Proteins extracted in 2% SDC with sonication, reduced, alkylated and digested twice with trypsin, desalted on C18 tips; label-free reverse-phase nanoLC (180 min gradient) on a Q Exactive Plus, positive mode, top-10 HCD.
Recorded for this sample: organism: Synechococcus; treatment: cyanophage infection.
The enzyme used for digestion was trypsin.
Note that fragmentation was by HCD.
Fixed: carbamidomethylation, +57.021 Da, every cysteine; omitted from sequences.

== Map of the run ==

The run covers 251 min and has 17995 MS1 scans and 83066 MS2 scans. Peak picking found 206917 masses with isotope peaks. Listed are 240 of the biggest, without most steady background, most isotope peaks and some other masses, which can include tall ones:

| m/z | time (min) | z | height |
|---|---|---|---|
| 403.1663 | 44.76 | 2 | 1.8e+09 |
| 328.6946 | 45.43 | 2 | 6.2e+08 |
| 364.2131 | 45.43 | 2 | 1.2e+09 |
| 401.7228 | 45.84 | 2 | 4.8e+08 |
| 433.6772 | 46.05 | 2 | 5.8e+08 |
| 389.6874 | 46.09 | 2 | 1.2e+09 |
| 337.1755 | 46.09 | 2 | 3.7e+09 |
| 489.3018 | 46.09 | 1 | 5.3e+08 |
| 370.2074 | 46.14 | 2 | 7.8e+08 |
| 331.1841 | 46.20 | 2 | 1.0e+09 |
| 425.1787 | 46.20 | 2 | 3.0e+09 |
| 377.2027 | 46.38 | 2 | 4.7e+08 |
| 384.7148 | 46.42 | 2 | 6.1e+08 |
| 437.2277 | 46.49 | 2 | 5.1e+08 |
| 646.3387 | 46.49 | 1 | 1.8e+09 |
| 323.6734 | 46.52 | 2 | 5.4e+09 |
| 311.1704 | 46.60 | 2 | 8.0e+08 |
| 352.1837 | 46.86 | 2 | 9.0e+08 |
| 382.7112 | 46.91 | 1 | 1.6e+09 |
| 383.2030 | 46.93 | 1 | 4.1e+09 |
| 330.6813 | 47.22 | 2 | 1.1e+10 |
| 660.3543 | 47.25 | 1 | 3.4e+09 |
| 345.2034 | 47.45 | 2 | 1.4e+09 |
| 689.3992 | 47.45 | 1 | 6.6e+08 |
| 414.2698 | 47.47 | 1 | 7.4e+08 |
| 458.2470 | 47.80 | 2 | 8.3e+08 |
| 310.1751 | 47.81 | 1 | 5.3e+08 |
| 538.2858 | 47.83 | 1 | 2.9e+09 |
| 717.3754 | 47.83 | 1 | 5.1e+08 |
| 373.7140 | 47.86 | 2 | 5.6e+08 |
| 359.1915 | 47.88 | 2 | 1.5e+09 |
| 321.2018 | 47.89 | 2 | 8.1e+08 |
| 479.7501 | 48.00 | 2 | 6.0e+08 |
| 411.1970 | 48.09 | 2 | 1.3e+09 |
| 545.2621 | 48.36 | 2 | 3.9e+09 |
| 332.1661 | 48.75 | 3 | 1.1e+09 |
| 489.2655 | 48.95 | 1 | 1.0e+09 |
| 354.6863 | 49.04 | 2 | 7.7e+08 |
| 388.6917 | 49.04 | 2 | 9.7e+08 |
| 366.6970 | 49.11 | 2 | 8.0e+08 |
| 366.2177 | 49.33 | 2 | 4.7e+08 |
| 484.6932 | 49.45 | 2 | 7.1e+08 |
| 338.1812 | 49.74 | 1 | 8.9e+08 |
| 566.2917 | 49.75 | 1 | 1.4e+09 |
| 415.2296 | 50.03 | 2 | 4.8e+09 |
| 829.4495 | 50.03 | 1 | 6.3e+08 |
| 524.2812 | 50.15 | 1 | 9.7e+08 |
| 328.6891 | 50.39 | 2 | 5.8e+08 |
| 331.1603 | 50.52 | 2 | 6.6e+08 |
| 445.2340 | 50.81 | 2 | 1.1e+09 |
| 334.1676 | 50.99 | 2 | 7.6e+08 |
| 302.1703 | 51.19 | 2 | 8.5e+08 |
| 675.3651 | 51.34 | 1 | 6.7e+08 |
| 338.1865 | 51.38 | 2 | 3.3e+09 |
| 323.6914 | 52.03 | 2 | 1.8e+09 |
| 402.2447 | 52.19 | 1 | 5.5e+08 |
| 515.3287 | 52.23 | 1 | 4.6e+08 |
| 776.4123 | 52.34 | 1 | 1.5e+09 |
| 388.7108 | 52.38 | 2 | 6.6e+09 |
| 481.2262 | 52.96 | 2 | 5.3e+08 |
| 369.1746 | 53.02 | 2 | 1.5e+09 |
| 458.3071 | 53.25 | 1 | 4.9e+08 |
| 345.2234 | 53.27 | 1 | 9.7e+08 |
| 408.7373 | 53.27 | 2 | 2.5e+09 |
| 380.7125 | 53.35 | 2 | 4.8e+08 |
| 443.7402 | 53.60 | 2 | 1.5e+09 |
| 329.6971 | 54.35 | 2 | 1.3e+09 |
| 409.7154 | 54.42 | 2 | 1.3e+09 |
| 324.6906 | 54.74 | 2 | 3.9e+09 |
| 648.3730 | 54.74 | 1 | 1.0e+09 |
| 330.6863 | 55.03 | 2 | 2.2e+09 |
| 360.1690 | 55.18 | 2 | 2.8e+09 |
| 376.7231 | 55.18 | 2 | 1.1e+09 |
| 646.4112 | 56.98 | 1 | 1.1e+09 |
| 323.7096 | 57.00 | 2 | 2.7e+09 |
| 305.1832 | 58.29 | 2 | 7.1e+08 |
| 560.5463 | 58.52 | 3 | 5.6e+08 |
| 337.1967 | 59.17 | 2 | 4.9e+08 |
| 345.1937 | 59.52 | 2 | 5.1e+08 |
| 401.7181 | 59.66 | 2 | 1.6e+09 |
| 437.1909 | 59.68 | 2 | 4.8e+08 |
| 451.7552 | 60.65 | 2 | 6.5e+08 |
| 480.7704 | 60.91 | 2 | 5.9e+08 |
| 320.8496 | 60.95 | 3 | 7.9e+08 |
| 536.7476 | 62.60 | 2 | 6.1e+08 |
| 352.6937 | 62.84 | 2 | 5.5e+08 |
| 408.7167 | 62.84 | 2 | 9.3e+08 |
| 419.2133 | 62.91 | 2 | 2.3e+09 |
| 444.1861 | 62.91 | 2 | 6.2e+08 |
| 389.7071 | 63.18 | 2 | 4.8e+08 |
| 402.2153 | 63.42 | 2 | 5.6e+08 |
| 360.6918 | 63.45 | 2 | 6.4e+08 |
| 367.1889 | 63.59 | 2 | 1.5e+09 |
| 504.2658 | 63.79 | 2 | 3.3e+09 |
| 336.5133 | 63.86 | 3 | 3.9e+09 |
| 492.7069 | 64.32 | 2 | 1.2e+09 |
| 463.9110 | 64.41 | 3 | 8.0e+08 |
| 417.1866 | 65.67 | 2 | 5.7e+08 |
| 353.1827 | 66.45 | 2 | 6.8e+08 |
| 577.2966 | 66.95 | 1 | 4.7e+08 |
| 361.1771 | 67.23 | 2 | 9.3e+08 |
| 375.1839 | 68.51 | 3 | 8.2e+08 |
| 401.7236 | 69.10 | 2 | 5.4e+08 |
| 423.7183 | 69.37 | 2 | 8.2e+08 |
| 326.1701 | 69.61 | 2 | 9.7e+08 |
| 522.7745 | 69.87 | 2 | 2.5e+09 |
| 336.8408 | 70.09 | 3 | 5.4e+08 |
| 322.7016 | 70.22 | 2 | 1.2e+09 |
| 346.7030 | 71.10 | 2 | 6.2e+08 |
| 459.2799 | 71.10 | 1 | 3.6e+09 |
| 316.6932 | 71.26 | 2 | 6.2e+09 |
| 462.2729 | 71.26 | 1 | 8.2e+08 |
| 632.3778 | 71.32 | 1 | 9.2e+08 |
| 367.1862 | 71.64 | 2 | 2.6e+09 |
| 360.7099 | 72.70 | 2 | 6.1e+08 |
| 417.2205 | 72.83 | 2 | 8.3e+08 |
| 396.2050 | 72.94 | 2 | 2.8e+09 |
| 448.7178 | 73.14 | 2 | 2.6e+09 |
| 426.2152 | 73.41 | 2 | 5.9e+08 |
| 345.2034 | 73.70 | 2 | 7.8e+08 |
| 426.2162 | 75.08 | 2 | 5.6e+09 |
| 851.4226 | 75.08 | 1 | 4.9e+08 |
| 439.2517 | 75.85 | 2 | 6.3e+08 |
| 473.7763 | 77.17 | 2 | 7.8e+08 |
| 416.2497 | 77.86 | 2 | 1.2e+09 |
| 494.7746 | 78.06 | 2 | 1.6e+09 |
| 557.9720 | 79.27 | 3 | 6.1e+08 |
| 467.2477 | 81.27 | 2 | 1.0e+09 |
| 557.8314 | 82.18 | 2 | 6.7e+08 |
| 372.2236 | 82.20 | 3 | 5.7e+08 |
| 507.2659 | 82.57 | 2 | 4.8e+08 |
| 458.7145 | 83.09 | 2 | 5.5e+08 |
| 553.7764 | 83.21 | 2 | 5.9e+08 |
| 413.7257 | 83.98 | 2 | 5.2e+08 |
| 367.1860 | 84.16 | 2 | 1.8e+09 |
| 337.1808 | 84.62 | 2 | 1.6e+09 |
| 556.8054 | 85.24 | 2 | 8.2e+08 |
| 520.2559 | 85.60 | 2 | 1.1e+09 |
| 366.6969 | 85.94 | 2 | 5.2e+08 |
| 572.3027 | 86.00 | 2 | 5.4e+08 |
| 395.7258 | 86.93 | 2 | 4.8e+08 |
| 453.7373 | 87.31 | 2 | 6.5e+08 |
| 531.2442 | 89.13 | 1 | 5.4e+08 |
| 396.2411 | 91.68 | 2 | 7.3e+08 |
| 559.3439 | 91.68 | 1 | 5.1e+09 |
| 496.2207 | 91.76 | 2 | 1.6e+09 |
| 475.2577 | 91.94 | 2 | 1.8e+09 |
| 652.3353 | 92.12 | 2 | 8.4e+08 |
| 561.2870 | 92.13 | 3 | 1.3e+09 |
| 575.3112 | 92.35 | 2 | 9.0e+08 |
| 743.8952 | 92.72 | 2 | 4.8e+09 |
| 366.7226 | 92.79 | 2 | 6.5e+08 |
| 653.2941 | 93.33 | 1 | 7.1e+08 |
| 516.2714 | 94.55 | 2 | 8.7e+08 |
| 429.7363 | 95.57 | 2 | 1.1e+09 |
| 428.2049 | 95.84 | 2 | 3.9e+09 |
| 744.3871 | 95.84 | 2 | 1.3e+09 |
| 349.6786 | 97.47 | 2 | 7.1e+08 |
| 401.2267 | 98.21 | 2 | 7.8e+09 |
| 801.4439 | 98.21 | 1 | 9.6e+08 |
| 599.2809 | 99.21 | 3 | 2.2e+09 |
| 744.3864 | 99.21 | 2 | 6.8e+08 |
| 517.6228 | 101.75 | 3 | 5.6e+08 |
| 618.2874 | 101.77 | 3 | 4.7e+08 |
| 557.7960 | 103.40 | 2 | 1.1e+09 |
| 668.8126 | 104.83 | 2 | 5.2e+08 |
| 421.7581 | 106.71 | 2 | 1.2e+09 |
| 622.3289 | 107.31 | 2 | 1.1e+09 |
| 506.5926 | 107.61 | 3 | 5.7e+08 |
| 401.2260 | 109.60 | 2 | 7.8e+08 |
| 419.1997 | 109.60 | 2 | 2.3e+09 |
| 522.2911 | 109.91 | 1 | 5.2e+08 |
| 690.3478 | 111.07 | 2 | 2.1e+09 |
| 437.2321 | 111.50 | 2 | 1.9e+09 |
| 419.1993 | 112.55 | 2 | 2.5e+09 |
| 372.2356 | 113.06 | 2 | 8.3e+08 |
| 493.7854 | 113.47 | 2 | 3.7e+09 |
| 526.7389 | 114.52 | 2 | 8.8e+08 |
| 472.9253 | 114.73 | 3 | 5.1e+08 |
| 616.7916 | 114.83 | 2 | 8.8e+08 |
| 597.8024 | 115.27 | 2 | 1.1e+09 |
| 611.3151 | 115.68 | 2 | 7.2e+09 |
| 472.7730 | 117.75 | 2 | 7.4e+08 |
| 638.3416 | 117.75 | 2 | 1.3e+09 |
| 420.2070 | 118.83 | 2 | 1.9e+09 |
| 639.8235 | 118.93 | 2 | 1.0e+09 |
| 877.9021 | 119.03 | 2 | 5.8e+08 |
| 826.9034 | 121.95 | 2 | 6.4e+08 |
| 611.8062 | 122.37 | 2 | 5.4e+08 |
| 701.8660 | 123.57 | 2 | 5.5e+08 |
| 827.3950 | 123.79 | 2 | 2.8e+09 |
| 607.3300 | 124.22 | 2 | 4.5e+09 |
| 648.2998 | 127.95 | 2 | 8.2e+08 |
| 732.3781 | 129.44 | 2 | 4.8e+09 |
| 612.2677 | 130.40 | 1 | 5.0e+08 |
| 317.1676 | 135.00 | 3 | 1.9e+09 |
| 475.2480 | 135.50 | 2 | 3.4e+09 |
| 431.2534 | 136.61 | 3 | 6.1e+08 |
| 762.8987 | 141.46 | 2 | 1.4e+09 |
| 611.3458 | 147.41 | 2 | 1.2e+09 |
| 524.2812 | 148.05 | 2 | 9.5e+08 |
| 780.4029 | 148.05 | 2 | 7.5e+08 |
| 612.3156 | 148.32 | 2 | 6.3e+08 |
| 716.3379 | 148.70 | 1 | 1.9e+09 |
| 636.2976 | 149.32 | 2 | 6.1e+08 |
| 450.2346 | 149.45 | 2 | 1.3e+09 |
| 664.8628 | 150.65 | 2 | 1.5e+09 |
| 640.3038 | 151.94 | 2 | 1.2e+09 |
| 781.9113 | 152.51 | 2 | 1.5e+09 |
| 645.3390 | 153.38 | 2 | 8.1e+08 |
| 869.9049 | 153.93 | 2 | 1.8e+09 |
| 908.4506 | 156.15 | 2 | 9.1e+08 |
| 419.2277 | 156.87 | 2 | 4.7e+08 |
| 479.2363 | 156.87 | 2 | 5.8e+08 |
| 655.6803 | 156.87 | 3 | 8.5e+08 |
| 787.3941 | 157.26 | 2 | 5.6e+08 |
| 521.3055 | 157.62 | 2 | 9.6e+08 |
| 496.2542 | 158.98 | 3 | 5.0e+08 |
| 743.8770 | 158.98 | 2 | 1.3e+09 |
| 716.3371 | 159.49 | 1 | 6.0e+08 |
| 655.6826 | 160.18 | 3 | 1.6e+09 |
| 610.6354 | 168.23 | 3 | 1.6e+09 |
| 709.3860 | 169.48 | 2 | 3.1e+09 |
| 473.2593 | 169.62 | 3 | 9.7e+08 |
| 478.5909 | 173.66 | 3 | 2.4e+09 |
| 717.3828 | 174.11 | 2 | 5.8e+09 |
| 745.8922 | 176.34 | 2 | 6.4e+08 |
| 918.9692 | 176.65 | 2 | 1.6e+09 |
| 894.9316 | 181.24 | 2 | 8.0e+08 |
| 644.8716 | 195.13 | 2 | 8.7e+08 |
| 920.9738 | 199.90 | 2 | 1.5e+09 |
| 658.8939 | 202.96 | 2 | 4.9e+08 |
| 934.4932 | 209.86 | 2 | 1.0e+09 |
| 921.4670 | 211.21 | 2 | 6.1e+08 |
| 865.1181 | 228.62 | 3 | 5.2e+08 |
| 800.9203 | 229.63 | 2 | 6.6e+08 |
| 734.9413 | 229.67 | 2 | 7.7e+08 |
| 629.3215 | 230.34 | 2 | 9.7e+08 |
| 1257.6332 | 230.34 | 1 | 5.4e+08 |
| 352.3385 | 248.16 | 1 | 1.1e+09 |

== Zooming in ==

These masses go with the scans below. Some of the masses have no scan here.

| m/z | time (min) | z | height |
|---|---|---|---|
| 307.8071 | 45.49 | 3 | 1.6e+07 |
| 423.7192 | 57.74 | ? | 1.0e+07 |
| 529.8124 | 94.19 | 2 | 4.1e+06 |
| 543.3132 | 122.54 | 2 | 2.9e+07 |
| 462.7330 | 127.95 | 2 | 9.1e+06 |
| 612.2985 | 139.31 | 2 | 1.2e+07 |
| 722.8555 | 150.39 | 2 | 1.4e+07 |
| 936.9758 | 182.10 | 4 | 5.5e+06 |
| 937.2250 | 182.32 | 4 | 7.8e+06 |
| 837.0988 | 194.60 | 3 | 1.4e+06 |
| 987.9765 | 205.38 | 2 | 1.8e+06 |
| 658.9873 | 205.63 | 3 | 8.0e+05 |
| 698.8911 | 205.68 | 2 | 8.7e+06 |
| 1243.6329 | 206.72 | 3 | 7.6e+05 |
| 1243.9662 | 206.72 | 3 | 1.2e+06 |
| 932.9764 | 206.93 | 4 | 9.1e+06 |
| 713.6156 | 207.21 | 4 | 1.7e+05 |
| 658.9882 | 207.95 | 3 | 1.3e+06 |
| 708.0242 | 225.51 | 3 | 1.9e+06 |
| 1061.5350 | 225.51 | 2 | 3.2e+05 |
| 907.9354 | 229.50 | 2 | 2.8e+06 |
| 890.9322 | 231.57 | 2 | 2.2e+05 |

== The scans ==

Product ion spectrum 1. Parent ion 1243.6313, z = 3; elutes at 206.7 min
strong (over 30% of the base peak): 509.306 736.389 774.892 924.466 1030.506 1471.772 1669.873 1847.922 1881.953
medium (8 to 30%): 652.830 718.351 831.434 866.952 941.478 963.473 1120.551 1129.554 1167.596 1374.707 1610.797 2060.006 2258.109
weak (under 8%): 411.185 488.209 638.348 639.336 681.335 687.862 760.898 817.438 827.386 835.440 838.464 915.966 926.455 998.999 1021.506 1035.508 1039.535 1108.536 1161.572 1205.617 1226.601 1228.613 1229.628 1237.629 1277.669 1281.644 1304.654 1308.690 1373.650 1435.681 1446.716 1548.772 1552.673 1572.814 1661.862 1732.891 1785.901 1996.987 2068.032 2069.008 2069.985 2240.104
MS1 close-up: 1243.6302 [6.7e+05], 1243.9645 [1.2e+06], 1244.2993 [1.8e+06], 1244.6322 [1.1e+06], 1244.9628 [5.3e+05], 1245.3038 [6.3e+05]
Explained peaks: 509.306: y5; 638.348: y6; 838.464: y8; 1277.669: y12; 639.336: y12 2+; 687.862: y13 2+; 1471.772: y14; 736.389: y14 2+; 1572.814: y15; 1669.873: y16; 835.440: y16 2+; 1881.953: y18; 941.478: y18 2+; 1996.987: y19; 998.999: y19 2+; 2068.032: y20; 1281.644: y24 2+; 488.209: b4; 827.386: b7; 926.455: b8; 1039.535: b9; 1167.596: b10; 1304.654: b11; 652.830: b11 2+; 718.351: b12 2+; 1548.772: b13; 774.892: b13 2+; 1661.862: b14; 831.434: b14 2+; 1732.891: b15; 866.952: b15 2+; 1847.922: b16; 924.466: b16 2+; 2060.006: b18; 1030.506: b18 2+; 2258.109: b20; 1129.554: b20 2+; 1226.601: b22 2+; 1610.797: b29 2+; 1021.506: b18-H2O 2+; 2240.104: b20-H2O; 1120.551: b20-H2O 2+; 1237.629: p-H2O 3+; 411.185: int. PDPT
Top hit: DSERPEIVLQHMLIADPDPTPPPENVSLEPPAPK (prob. 0.99)

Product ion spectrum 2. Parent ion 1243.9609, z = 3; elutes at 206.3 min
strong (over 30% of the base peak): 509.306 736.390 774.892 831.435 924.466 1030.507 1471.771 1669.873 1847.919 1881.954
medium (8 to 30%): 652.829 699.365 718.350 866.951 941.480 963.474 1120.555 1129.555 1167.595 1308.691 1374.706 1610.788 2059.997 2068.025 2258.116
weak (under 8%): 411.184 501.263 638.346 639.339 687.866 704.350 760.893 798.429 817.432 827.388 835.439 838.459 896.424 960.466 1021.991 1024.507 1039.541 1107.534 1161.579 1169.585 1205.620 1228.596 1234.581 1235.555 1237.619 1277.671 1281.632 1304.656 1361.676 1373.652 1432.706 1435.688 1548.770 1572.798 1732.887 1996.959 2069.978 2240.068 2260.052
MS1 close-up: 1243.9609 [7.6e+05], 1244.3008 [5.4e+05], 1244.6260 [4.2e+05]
Explained peaks: 509.306: y5; 638.346: y6; 838.459: y8; 1277.671: y12; 639.339: y12 2+; 1374.706: y13; 687.866: y13 2+; 1471.771: y14; 736.390: y14 2+; 1572.798: y15; 1669.873: y16; 835.439: y16 2+; 1881.954: y18; 941.480: y18 2+; 1996.959: y19; 2068.025: y20; 1281.632: y24 2+; 827.388: b7; 1039.541: b9; 1167.595: b10; 1304.656: b11; 652.829: b11 2+; 1435.688: b12; 718.350: b12 2+; 1548.770: b13; 774.892: b13 2+; 831.435: b14 2+; 1732.887: b15; 866.951: b15 2+; 1847.919: b16; 924.466: b16 2+; 2059.997: b18; 1030.507: b18 2+; 2258.116: b20; 1129.555: b20 2+; 1610.788: b29 2+; 1021.991: b18-NH3 2+; 2240.068: b20-H2O; 1120.555: b20-H2O 2+; 1237.619: p-H2O 3+; 411.184: int. PDPT
Top hit: DSERPEIVLQHMLIADPDPTPPPENVSLEPPAPK as its M+1 isotope (prob. 0.99)

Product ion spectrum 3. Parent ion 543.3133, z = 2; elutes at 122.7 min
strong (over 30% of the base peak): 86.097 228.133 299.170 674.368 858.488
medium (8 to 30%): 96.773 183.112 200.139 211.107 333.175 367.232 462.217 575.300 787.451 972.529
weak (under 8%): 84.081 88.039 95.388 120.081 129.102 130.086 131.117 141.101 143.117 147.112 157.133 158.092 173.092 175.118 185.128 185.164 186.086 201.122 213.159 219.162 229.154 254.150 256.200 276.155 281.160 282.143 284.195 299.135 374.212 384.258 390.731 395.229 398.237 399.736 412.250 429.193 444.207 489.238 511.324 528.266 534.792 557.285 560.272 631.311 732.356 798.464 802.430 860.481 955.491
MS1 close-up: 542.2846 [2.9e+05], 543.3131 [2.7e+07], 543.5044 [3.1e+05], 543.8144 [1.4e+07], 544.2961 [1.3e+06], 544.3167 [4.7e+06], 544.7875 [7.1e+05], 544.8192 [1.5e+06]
Explained peaks: 147.112: y1; 276.155: y2; 333.175: y3; 462.217: y4; 575.300: y5; 674.368: y6; 787.451: y7; 858.488: y8; 972.529: y9; 228.133: b2; 299.170: b3; 412.250: b4; 511.324: b5; 129.102: y1-H2O; 130.086: y1-NH3; 444.207: y4-H2O; 557.285: y5-H2O; 211.107: b2-NH3; 281.160: b3-H2O; 282.143: b3-NH3; 395.229: b4-NH3; 200.139: a2; 384.258: a4; 534.792: p-NH3 2+; 157.133: int. AI-CO; 158.092: int. NA-CO; 185.128: int. AI; 185.164: int. IV-CO; 186.086: int. NA; 213.159: int. IV; 284.195: int. AIV; 398.237: int. NAIV; 429.193: int. IEGE; 84.081: K-NH3 immonium; 86.097: L/I immonium
Top hit: INAIVIEGEK (prob. 0.99)

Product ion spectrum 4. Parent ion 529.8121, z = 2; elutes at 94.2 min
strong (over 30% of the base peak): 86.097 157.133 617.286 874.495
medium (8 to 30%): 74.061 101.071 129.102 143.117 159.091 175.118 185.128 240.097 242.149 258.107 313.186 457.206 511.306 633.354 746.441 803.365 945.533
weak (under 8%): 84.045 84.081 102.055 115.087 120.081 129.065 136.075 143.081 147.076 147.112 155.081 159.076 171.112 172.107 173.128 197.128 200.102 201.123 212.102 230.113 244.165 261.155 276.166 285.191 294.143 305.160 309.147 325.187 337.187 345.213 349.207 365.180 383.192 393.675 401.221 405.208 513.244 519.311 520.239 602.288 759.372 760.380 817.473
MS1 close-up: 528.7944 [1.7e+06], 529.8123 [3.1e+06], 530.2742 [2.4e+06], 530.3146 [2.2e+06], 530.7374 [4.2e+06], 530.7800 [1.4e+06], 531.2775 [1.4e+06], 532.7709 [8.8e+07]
Explained peaks: 147.112: y1; 349.207: y3; 519.311: y5; 633.354: y6; 746.441: y7; 817.473: y8; 874.495: y9; 945.533: y10; 185.128: b2; 242.149: b3; 313.186: b4; 129.102: y1-H2O; 157.133: a2; 285.191: a4; 101.071: int. AG-CO; 129.065: int. AG; 143.117: int. AV-CO; 171.112: int. AV; 173.128: int. VT-CO; 200.102: int. AGA; 201.123: int. VT; 74.061: T immonium; 84.081: K-NH3 immonium; 86.097: L/I immonium
Top hit: IAGAINAVTTK (prob. 0.99)

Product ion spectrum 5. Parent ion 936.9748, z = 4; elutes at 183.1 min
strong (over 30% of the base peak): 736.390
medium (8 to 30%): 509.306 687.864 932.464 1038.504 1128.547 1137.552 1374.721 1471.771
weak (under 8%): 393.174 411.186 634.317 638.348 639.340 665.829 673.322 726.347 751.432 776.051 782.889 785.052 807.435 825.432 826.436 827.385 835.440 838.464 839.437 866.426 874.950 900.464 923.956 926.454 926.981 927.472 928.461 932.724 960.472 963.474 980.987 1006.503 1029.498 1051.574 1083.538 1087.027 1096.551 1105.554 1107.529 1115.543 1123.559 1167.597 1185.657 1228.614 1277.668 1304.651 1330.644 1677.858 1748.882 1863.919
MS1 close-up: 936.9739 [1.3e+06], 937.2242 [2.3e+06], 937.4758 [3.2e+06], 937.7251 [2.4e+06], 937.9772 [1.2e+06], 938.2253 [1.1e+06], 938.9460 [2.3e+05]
Against scan 1, this peptide measures about 16.00 Da heavier. The peaks in common include scan 1's y6, y8, y12, y12 2+, y13 2+, y14, y14 2+ and y16 2+. Shifted by that mass, divided by the ion's charge: scan 1's b12 2+ to 726.347, b13 2+ to 782.889, b14 to 1677.858, b14 2+ to 839.437, b15 to 1748.882.
Explained peaks: 509.306: y5; 638.348: y6; 751.432: y7; 838.464: y8; 1051.574: y10; 1277.668: y12; 639.340: y12 2+; 1374.721: y13; 687.864: y13 2+; 1471.771: y14; 736.390: y14 2+; 835.440: y16 2+; 827.385: b7; 926.454: b8; 1167.597: b10; 1304.651: b11; 726.347: b12 2+; 782.889: b13 2+; 1677.858: b14; 839.437: b14 2+; 1748.882: b15; 874.950: b15 2+; 1863.919: b16; 932.464: b16 2+; 980.987: b17 2+; 1038.504: b18 2+; 1087.027: b19 2+; 1137.552: b20 2+; 826.436: y16-H2O 2+; 923.956: b16-NH3 2+; 1029.498: b18-H2O 2+; 1128.547: b20-H2O 2+; 411.186: int. PDPT; 634.317: int. PPPENV
Top hit: DSERPEIVLQHM[Oxidation]LIADPDPTPPPENVSLEPPAPK (prob. 0.99)

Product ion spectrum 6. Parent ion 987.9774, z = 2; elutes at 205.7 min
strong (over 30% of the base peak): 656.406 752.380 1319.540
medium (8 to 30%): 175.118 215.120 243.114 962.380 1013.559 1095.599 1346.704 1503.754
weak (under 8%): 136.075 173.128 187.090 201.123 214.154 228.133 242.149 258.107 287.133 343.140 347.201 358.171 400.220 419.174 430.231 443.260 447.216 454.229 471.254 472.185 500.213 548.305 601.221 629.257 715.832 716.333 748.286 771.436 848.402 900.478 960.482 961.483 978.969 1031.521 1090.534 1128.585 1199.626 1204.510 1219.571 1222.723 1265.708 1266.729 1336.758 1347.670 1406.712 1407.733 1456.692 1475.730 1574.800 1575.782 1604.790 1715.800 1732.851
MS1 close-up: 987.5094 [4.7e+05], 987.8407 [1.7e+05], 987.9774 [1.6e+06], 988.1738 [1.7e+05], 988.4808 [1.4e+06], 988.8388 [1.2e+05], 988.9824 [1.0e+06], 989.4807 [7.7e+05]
Explained peaks: no assignments
Top hit: not identified

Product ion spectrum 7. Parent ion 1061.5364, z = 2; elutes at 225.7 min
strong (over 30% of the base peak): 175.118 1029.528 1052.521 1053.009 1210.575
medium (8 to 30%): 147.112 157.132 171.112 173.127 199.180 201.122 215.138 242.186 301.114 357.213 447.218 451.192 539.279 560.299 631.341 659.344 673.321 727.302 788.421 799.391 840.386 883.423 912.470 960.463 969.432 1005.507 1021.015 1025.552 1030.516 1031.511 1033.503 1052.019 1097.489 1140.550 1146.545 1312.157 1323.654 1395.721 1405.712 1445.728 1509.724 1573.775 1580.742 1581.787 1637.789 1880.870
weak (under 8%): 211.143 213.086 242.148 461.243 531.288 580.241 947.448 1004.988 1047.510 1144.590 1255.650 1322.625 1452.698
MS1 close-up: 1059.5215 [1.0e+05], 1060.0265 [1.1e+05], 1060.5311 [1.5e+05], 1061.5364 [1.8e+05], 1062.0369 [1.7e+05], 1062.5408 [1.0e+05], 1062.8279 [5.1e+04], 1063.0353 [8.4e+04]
Explained peaks: 175.118: y1; 451.192: y3; 580.241: y4; 727.302: y5; 840.386: y6; 969.432: y7; 1097.489: y8; 1210.575: y9; 1323.654: y10; 1452.698: y11; 1509.724: y12; 1580.742: y13; 1637.789: y14; 883.423: y15 2+; 1880.870: y16; 1004.988: y17 2+; 242.186: b2; 357.213: b3; 799.391: b8; 912.470: b9; 1025.552: b10; 1395.721: b13; 1445.728: y12-CH4SO; 1573.775: y14-CH4SO; 1029.528: p-CH4SO 2+; 1052.521: p-H2O 2+; 1053.009: p-NH3 2+; 242.148: int. LQ; 301.114: int. DQG
Top hit: LKDQGAGEILQEIFEM[Oxidation]ER (prob. 0.90)

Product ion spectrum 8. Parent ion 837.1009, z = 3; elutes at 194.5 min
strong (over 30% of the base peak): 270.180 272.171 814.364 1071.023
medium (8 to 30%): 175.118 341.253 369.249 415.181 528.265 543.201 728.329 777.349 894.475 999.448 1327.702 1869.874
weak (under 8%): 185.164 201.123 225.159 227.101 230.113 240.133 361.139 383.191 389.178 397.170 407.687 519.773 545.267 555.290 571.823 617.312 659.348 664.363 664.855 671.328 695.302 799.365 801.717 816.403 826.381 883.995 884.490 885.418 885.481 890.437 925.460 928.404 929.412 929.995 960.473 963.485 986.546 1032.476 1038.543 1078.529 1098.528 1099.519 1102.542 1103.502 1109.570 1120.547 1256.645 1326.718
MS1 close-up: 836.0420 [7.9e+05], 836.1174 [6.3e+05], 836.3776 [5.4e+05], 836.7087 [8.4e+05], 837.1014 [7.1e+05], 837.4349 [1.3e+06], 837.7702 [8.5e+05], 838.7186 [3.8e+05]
Explained peaks: 175.118: y1; 272.171: y2; 545.267: y5; 814.364: y8; 407.687: y8 2+; 1032.476: y10; 1103.502: y11; 1071.023: y20 2+; 1120.547: y21 2+; 270.180: b3; 369.249: b4; 341.253: a4; 201.123: int. LS; 543.201: int. PGDSAD
Top hit: GVLVPCLSRPDVIAFAPGDSADPR (prob. 0.90)

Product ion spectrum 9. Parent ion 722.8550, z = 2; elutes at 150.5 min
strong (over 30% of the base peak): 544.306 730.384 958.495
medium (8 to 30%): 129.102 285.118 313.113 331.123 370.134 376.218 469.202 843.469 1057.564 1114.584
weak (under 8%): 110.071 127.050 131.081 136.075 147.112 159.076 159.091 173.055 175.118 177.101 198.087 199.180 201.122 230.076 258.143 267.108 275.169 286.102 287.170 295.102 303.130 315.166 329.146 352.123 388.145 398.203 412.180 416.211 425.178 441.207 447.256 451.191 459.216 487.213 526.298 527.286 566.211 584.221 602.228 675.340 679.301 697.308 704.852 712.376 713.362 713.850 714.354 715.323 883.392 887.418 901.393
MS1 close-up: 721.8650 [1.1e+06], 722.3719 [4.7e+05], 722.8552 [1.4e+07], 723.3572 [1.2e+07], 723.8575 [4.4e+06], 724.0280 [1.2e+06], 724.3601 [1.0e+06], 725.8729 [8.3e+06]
Explained peaks: 147.112: y1; 275.169: y2; 376.218: y3; 447.256: y4; 544.306: y5; 730.384: y6; 843.469: y7; 958.495: y8; 1057.564: y9; 1114.584: y10; 173.055: b2; 230.076: b3; 331.123: b4; 388.145: b5; 487.213: b6; 715.323: b8; 901.393: b9; 129.102: y1-H2O; 258.143: y2-NH3; 526.298: y5-H2O; 527.286: y5-NH3; 712.376: y6-H2O; 713.362: y6-NH3; 313.113: b4-H2O; 370.134: b5-H2O; 469.202: b6-H2O; 697.308: b8-H2O; 883.392: b9-H2O; 303.130: a4; 459.216: a6; 713.850: p-H2O 2+; 131.081: int. GT-CO; 159.076: int. GT; 315.166: int. GTGV; 398.203: int. PATQ; 159.091: W immonium; 714.354: p-H2O 2+ M+1
Top hit: GDGTGVDIWPATQK (prob. 0.99)

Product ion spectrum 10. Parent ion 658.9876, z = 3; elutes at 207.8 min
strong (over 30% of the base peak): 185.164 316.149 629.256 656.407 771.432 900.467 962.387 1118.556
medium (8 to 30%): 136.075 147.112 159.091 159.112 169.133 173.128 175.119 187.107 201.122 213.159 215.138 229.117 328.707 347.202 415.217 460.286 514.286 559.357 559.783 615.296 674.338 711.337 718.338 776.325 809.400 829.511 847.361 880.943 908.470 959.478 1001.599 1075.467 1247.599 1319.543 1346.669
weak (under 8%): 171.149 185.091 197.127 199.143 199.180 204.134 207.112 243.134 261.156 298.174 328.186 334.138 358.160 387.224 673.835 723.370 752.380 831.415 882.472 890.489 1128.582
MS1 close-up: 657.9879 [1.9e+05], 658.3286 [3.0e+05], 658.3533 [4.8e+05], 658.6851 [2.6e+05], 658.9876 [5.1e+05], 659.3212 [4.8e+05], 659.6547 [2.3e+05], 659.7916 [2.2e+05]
Explained peaks: 175.119: y1; 347.202: y3; 460.286: y4; 559.357: y5; 656.407: y6; 328.707: y6 2+; 771.432: y7; 900.467: y8; 1128.582: y10; 629.256: b5; 776.325: b6; 847.361: b7; 962.387: b8; 1075.467: b9; 1319.543: b11; 882.472: y8-H2O; 197.127: b2-CH4SO; 185.164: int. VL-CO; 201.122: int. DL-CO; 213.159: int. VL; 215.138: int. LT; 229.117: int. DL; 243.134: int. LE; 334.138: int. FAD; 358.160: int. DLE
Top hit: M[Oxidation]IQE[Dehydrated]EFADLEDPVLTAR (prob. 0.45) or M[Oxidation]IQEE[Dehydrated]FADLEDPVLTAR (prob. 0.45)
Same sequence; the site is what is uncertain.

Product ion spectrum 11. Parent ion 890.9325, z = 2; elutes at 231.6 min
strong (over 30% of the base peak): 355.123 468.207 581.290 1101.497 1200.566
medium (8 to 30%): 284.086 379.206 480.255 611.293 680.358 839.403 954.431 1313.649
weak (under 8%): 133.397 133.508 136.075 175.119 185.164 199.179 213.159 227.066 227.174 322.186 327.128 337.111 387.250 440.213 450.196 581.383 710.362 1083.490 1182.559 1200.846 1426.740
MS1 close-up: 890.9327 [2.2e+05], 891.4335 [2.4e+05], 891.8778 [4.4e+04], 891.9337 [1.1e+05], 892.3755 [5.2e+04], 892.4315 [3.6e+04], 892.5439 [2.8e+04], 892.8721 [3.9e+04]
Explained peaks: 175.119: y1; 322.186: y2; 379.206: y3; 480.255: y4; 611.293: y5; 710.362: y6; 839.403: y7; 954.431: y8; 1101.497: y9; 1200.566: y10; 1313.649: y11; 1426.740: y12; 227.066: b2; 284.086: b3; 355.123: b4; 468.207: b5; 581.290: b6; 680.358: b7; 1083.490: y9-H2O; 1182.559: y10-H2O; 337.111: b4-H2O; 450.196: b5-H2O; 327.128: a4; 440.213: a5; 185.164: int. LV-CO; 199.179: int. LL-CO; 213.159: int. LV; 227.174: int. LL
Top hit: EN[Ammonia-loss]GALLVFDEVMTGFR (prob. 0.70)

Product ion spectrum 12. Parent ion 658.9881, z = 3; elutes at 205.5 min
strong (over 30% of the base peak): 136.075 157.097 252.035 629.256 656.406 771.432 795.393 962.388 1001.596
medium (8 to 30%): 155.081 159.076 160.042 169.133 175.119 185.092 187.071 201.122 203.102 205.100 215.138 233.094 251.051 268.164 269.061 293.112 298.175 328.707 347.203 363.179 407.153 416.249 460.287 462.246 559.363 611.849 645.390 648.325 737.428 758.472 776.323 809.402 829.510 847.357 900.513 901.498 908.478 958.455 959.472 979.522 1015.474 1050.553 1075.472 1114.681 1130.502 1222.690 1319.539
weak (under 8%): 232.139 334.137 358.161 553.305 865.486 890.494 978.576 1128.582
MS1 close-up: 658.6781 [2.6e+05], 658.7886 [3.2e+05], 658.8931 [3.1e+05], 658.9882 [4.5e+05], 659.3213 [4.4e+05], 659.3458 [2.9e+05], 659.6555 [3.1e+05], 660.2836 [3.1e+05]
Explained peaks: 175.119: y1; 347.203: y3; 460.287: y4; 656.406: y6; 328.707: y6 2+; 771.432: y7; 1128.582: y10; 629.256: b5; 776.323: b6; 847.357: b7; 962.388: b8; 1075.472: b9; 1319.539: b11; 334.137: int. FAD; 358.161: int. DLE
Top hit: M[Oxidation]IQE[Dehydrated]EFADLEDPVLTAR (prob. 0.45) or M[Oxidation]IQEE[Dehydrated]FADLEDPVLTAR (prob. 0.45)
Same sequence; the site is what is uncertain.

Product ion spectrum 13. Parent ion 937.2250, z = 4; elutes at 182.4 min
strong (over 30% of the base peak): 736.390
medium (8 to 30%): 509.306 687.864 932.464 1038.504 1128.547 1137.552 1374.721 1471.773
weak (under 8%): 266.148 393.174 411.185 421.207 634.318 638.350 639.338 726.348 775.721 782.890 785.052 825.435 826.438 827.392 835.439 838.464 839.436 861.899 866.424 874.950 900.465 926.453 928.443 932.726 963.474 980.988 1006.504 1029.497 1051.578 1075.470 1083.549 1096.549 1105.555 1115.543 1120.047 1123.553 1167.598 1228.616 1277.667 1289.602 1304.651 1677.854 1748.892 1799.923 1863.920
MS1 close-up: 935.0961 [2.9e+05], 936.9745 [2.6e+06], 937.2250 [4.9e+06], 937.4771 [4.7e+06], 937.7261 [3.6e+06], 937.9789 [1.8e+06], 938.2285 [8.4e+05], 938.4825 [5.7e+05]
Explained peaks: 509.306: y5; 638.350: y6; 838.464: y8; 1051.578: y10; 1277.667: y12; 639.338: y12 2+; 1374.721: y13; 687.864: y13 2+; 1471.773: y14; 736.390: y14 2+; 835.439: y16 2+; 827.392: b7; 926.453: b8; 1167.598: b10; 1304.651: b11; 726.348: b12 2+; 782.890: b13 2+; 1677.854: b14; 839.436: b14 2+; 1748.892: b15; 874.950: b15 2+; 1863.920: b16; 932.464: b16 2+; 980.988: b17 2+; 1038.504: b18 2+; 1137.552: b20 2+; 826.438: y16-H2O 2+; 1799.923: b16-CH4SO; 1029.497: b18-H2O 2+; 1128.547: b20-H2O 2+; 266.148: int. PPA; 411.185: int. PDPT; 421.207: int. PPPE; 634.318: int. PPPENV
Top hit: DSERPEIVLQHM[Oxidation]LIADPDPTPPPENVSLEPPAPK as its M+1 isotope (prob. 0.98)

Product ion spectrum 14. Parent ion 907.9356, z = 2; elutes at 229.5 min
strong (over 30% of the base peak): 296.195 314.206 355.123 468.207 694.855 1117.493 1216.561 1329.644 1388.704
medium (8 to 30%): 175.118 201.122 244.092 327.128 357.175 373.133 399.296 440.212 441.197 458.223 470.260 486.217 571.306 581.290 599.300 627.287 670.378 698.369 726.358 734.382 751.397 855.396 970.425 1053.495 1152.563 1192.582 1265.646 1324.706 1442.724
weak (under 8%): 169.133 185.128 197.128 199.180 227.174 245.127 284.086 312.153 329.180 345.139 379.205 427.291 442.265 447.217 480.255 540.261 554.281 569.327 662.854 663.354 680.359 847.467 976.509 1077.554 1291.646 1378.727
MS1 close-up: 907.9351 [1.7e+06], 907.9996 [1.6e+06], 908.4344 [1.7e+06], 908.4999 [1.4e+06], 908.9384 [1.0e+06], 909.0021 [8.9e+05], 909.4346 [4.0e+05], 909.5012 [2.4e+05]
Explained peaks: 175.118: y1; 379.205: y3; 480.255: y4; 627.287: y5; 726.358: y6; 855.396: y7; 970.425: y8; 1117.493: y9; 1216.561: y10; 1329.644: y11; 1442.724: y12; 373.133: b4; 486.217: b5; 599.300: b6; 698.369: b7; 1053.495: y9-CH4SO; 1152.563: y10-CH4SO; 1265.646: y11-CH4SO; 1378.727: y12-CH4SO; 284.086: b3-H2O; 355.123: b4-H2O; 468.207: b5-H2O; 581.290: b6-H2O; 680.359: b7-H2O; 345.139: a4; 458.223: a5; 571.306: a6; 670.378: a7; 185.128: int. AL; 199.180: int. LL-CO; 227.174: int. LL; 244.092: int. N[Deamidated]GA; 357.175: int. N[Deamidated]GAL
Top hit: EN[Deamidated]GALLVFDEVM[Oxidation]TGFR (prob. 0.80)

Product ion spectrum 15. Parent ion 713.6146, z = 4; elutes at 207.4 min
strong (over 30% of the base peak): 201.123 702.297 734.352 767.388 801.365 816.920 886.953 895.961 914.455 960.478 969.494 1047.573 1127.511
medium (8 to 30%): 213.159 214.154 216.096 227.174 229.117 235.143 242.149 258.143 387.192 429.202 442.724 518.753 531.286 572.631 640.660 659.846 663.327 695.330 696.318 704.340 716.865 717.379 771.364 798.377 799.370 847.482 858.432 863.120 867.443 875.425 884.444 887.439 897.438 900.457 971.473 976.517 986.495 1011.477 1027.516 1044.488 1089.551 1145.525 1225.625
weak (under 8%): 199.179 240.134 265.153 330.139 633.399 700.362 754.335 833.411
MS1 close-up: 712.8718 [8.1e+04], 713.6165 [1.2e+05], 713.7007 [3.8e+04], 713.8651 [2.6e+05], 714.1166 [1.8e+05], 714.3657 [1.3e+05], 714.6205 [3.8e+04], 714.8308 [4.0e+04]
Explained peaks: 847.482: y8; 976.517: y9; 1047.573: y10; 716.865: y14 2+; 816.920: y16 2+; 867.443: y17 2+; 895.961: y18 2+; 969.494: y19 2+; 717.379: y21 3+; 702.297: b7; 801.365: b8; 914.455: b9; 659.846: b13 2+; 767.388: b15 2+; 858.432: y17-H2O 2+; 886.953: y18-H2O 2+; 887.439: y18-NH3 2+; 960.478: y19-H2O 2+; 240.134: b2-NH3; 897.438: b9-NH3; 1044.488: b10-NH3; 201.123: int. TV; 213.159: int. VL; 216.096: int. TN; 258.143: int. GTV
Top hit: KQTGGDDVLFGTVTNGDVAEAIESATKK (prob. 0.90)

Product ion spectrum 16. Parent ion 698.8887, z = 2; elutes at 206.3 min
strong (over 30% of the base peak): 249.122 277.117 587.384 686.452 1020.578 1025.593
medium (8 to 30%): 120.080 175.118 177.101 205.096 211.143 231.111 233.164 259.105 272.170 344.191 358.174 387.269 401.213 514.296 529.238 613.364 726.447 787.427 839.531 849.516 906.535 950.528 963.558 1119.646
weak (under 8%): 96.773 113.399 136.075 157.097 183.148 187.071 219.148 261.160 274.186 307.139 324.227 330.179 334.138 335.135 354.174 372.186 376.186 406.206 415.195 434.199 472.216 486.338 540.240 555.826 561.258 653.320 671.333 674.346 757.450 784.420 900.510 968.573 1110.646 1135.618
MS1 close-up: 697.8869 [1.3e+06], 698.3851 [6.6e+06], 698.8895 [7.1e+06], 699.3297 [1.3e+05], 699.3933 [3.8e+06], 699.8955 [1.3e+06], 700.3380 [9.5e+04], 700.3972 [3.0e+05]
Explained peaks: 175.118: y1; 272.170: y2; 401.213: y3; 514.296: y4; 613.364: y5; 726.447: y6; 839.531: y7; 968.573: y8; 1025.593: y9; 259.105: b4; 372.186: b5; 671.333: b8; 784.420: b9; 354.174: b5-H2O; 540.240: b7-H2O; 653.320: b8-H2O; 344.191: a5
Top hit: SGGGLGELLVLEPR (prob. 0.99)
Further peaks fit a co-eluting peptide: EFVGGGYVTVLVR (2+, m/z 698.39): 274.186: y2; 277.117: b2; 376.186: b3; 387.269: y3; 486.338: y4; 587.384: y5; 686.452: y6; 849.516: y7; 906.535: y8; 963.558: y9; 1020.578: y10; 1119.646: y11

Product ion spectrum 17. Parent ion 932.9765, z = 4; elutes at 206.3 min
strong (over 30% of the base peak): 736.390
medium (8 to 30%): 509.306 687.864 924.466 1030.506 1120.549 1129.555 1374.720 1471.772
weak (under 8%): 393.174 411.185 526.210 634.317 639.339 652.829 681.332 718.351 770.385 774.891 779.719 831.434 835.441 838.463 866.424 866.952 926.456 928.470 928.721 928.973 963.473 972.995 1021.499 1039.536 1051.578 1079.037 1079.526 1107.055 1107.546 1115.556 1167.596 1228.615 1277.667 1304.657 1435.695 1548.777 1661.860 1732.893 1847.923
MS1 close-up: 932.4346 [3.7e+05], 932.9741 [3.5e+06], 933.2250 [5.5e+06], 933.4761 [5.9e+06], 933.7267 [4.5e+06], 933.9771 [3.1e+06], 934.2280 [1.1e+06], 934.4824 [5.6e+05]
The same neutral mass as scan 1, in a different charge state and at about the same time. Recurring here: scan 1's y5, y8, y12, y12 2+, y13 2+, y14, y14 2+ and y16 2+.
Explained peaks: 509.306: y5; 838.463: y8; 1051.578: y10; 1277.667: y12; 639.339: y12 2+; 1374.720: y13; 687.864: y13 2+; 1471.772: y14; 736.390: y14 2+; 835.441: y16 2+; 926.456: b8; 1039.536: b9; 1167.596: b10; 1304.657: b11; 652.829: b11 2+; 1435.695: b12; 718.351: b12 2+; 1548.777: b13; 774.891: b13 2+; 1661.860: b14; 831.434: b14 2+; 1732.893: b15; 866.952: b15 2+; 1847.923: b16; 924.466: b16 2+; 972.995: b17 2+; 1030.506: b18 2+; 1079.037: b19 2+; 1129.555: b20 2+; 1021.499: b18-H2O 2+; 1120.549: b20-H2O 2+; 928.470: p-H2O 4+; 928.721: p-NH3 4+; 411.185: int. PDPT; 634.317: int. PPPENV; 928.973: p-NH3 4+ M+1
Top hit: DSERPEIVLQHMLIADPDPTPPPENVSLEPPAPK (prob. 0.99)

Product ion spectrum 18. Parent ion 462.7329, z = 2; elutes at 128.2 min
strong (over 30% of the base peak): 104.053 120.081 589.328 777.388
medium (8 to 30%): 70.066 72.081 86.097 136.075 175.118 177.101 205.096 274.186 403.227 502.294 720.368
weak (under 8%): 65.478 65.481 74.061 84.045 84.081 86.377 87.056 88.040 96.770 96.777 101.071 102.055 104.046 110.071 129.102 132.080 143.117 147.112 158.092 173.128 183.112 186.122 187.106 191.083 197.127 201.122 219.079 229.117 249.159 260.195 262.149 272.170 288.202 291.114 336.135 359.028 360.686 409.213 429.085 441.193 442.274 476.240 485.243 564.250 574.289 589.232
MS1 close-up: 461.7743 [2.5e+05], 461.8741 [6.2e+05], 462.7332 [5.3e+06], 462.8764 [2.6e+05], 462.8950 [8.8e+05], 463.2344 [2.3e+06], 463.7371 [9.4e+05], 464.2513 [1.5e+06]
Explained peaks: 175.118: y1; 274.186: y2; 403.227: y3; 502.294: y4; 589.328: y5; 720.368: y6; 360.686: y6 2+; 777.388: y7; 205.096: b2; 336.135: b3; 158.092: y1-NH3; 177.101: a2; 187.106: int. SV; 191.083: int. MS-CO; 201.122: int. VE-CO; 219.079: int. MS; 229.117: int. VE; 72.081: V immonium; 84.045: E-H2O immonium; 102.055: E immonium; 104.053: M immonium; 120.081: F immonium
Top hit: FGMSVEVR (prob. 0.99)

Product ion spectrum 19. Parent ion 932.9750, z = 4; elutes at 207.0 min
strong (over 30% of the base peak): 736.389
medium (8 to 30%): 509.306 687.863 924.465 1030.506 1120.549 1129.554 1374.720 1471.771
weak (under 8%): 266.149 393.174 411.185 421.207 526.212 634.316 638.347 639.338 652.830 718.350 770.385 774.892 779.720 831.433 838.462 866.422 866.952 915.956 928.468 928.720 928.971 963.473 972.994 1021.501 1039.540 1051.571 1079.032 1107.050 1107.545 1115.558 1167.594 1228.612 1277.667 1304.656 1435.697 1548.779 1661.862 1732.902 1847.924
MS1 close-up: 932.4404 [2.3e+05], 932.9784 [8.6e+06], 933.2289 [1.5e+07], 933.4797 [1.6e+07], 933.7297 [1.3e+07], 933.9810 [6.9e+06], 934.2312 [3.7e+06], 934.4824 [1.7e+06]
Same neutral mass as scan 1, at another charge and at about the same time. Recurring here: scan 1's y5, y6, y8, y12, y12 2+, y13 2+, y14 and y14 2+.
Explained peaks: 509.306: y5; 638.347: y6; 838.462: y8; 1051.571: y10; 1277.667: y12; 639.338: y12 2+; 1374.720: y13; 687.863: y13 2+; 1471.771: y14; 736.389: y14 2+; 1039.540: b9; 1167.594: b10; 1304.656: b11; 652.830: b11 2+; 1435.697: b12; 718.350: b12 2+; 1548.779: b13; 774.892: b13 2+; 1661.862: b14; 831.433: b14 2+; 1732.902: b15; 866.952: b15 2+; 1847.924: b16; 924.465: b16 2+; 972.994: b17 2+; 1030.506: b18 2+; 1079.032: b19 2+; 1129.554: b20 2+; 915.956: b16-NH3 2+; 1021.501: b18-H2O 2+; 1120.549: b20-H2O 2+; 928.468: p-H2O 4+; 928.720: p-NH3 4+; 266.149: int. PPA; 411.185: int. PDPT; 421.207: int. PPPE; 634.316: int. PPPENV; 928.971: p-NH3 4+ M+1
Top hit: DSERPEIVLQHMLIADPDPTPPPENVSLEPPAPK (prob. 0.99)

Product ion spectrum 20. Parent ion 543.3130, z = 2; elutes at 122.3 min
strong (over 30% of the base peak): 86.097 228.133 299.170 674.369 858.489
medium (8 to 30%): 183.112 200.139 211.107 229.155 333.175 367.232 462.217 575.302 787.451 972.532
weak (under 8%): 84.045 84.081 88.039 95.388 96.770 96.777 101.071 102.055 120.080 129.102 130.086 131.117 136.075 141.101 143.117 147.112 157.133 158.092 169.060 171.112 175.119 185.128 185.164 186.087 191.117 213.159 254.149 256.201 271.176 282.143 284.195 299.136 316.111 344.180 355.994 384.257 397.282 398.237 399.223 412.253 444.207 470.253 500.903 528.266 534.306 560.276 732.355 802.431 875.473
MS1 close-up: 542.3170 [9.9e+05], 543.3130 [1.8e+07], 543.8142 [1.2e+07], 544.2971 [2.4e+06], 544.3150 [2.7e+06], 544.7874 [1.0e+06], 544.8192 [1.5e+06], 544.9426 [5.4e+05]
Same precursor as scan 3 and at about the same time. Shared peaks include that scan's y1, y3, y4, y5, y6, y7, y8 and y9.
Explained peaks: 147.112: y1; 333.175: y3; 462.217: y4; 575.302: y5; 674.369: y6; 787.451: y7; 858.489: y8; 972.532: y9; 228.133: b2; 299.170: b3; 412.253: b4; 129.102: y1-H2O; 130.086: y1-NH3; 444.207: y4-H2O; 211.107: b2-NH3; 282.143: b3-NH3; 200.139: a2; 271.176: a3; 384.257: a4; 534.306: p-H2O 2+; 157.133: int. AI-CO; 158.092: int. NA-CO; 185.128: int. AI; 185.164: int. IV-CO; 186.087: int. NA; 213.159: int. IV; 284.195: int. AIV; 316.111: int. EGE; 397.282: int. AIVI; 398.237: int. NAIV; 399.223: int. VIEG; 84.045: E-H2O immonium; 84.081: K-NH3 immonium; 86.097: L/I immonium; 102.055: E immonium
Top hit: INAIVIEGEK (prob. 0.99)

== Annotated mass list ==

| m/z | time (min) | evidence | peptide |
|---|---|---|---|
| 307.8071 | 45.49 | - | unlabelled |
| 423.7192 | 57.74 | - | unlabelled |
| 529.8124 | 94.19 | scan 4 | IAGAINAVTTK |
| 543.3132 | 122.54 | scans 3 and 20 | INAIVIEGEK |
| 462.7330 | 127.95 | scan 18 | FGMSVEVR |
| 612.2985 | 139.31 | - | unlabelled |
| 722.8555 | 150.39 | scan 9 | GDGTGVDIWPATQK |
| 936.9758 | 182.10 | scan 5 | DSERPEIVLQHM[Oxidation]LIADPDPTPPPENVSLEPPAPK |
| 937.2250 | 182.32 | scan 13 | DSERPEIVLQHM[Oxidation]LIADPDPTPPPENVSLEPPAPK as its M+1 isotope |
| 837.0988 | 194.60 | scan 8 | GVLVPCLSRPDVIAFAPGDSADPR |
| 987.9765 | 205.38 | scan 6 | unlabelled |
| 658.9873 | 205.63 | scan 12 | M[Oxidation]IQE[Dehydrated]EFADLEDPVLTAR (site uncertain) |
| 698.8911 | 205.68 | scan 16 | SGGGLGELLVLEPR |
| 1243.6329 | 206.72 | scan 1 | DSERPEIVLQHMLIADPDPTPPPENVSLEPPAPK |
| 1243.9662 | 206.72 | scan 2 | DSERPEIVLQHMLIADPDPTPPPENVSLEPPAPK as its M+1 isotope |
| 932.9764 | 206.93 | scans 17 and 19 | DSERPEIVLQHMLIADPDPTPPPENVSLEPPAPK |
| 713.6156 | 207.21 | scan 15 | KQTGGDDVLFGTVTNGDVAEAIESATKK |
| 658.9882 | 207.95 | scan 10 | M[Oxidation]IQE[Dehydrated]EFADLEDPVLTAR (site uncertain) |
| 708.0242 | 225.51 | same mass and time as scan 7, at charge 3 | LKDQGAGEILQEIFEM[Oxidation]ER |
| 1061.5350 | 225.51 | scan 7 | LKDQGAGEILQEIFEM[Oxidation]ER |
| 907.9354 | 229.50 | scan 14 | EN[Deamidated]GALLVFDEVM[Oxidation]TGFR (uncertain) |
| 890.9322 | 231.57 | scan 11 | EN[Ammonia-loss]GALLVFDEVMTGFR (uncertain) |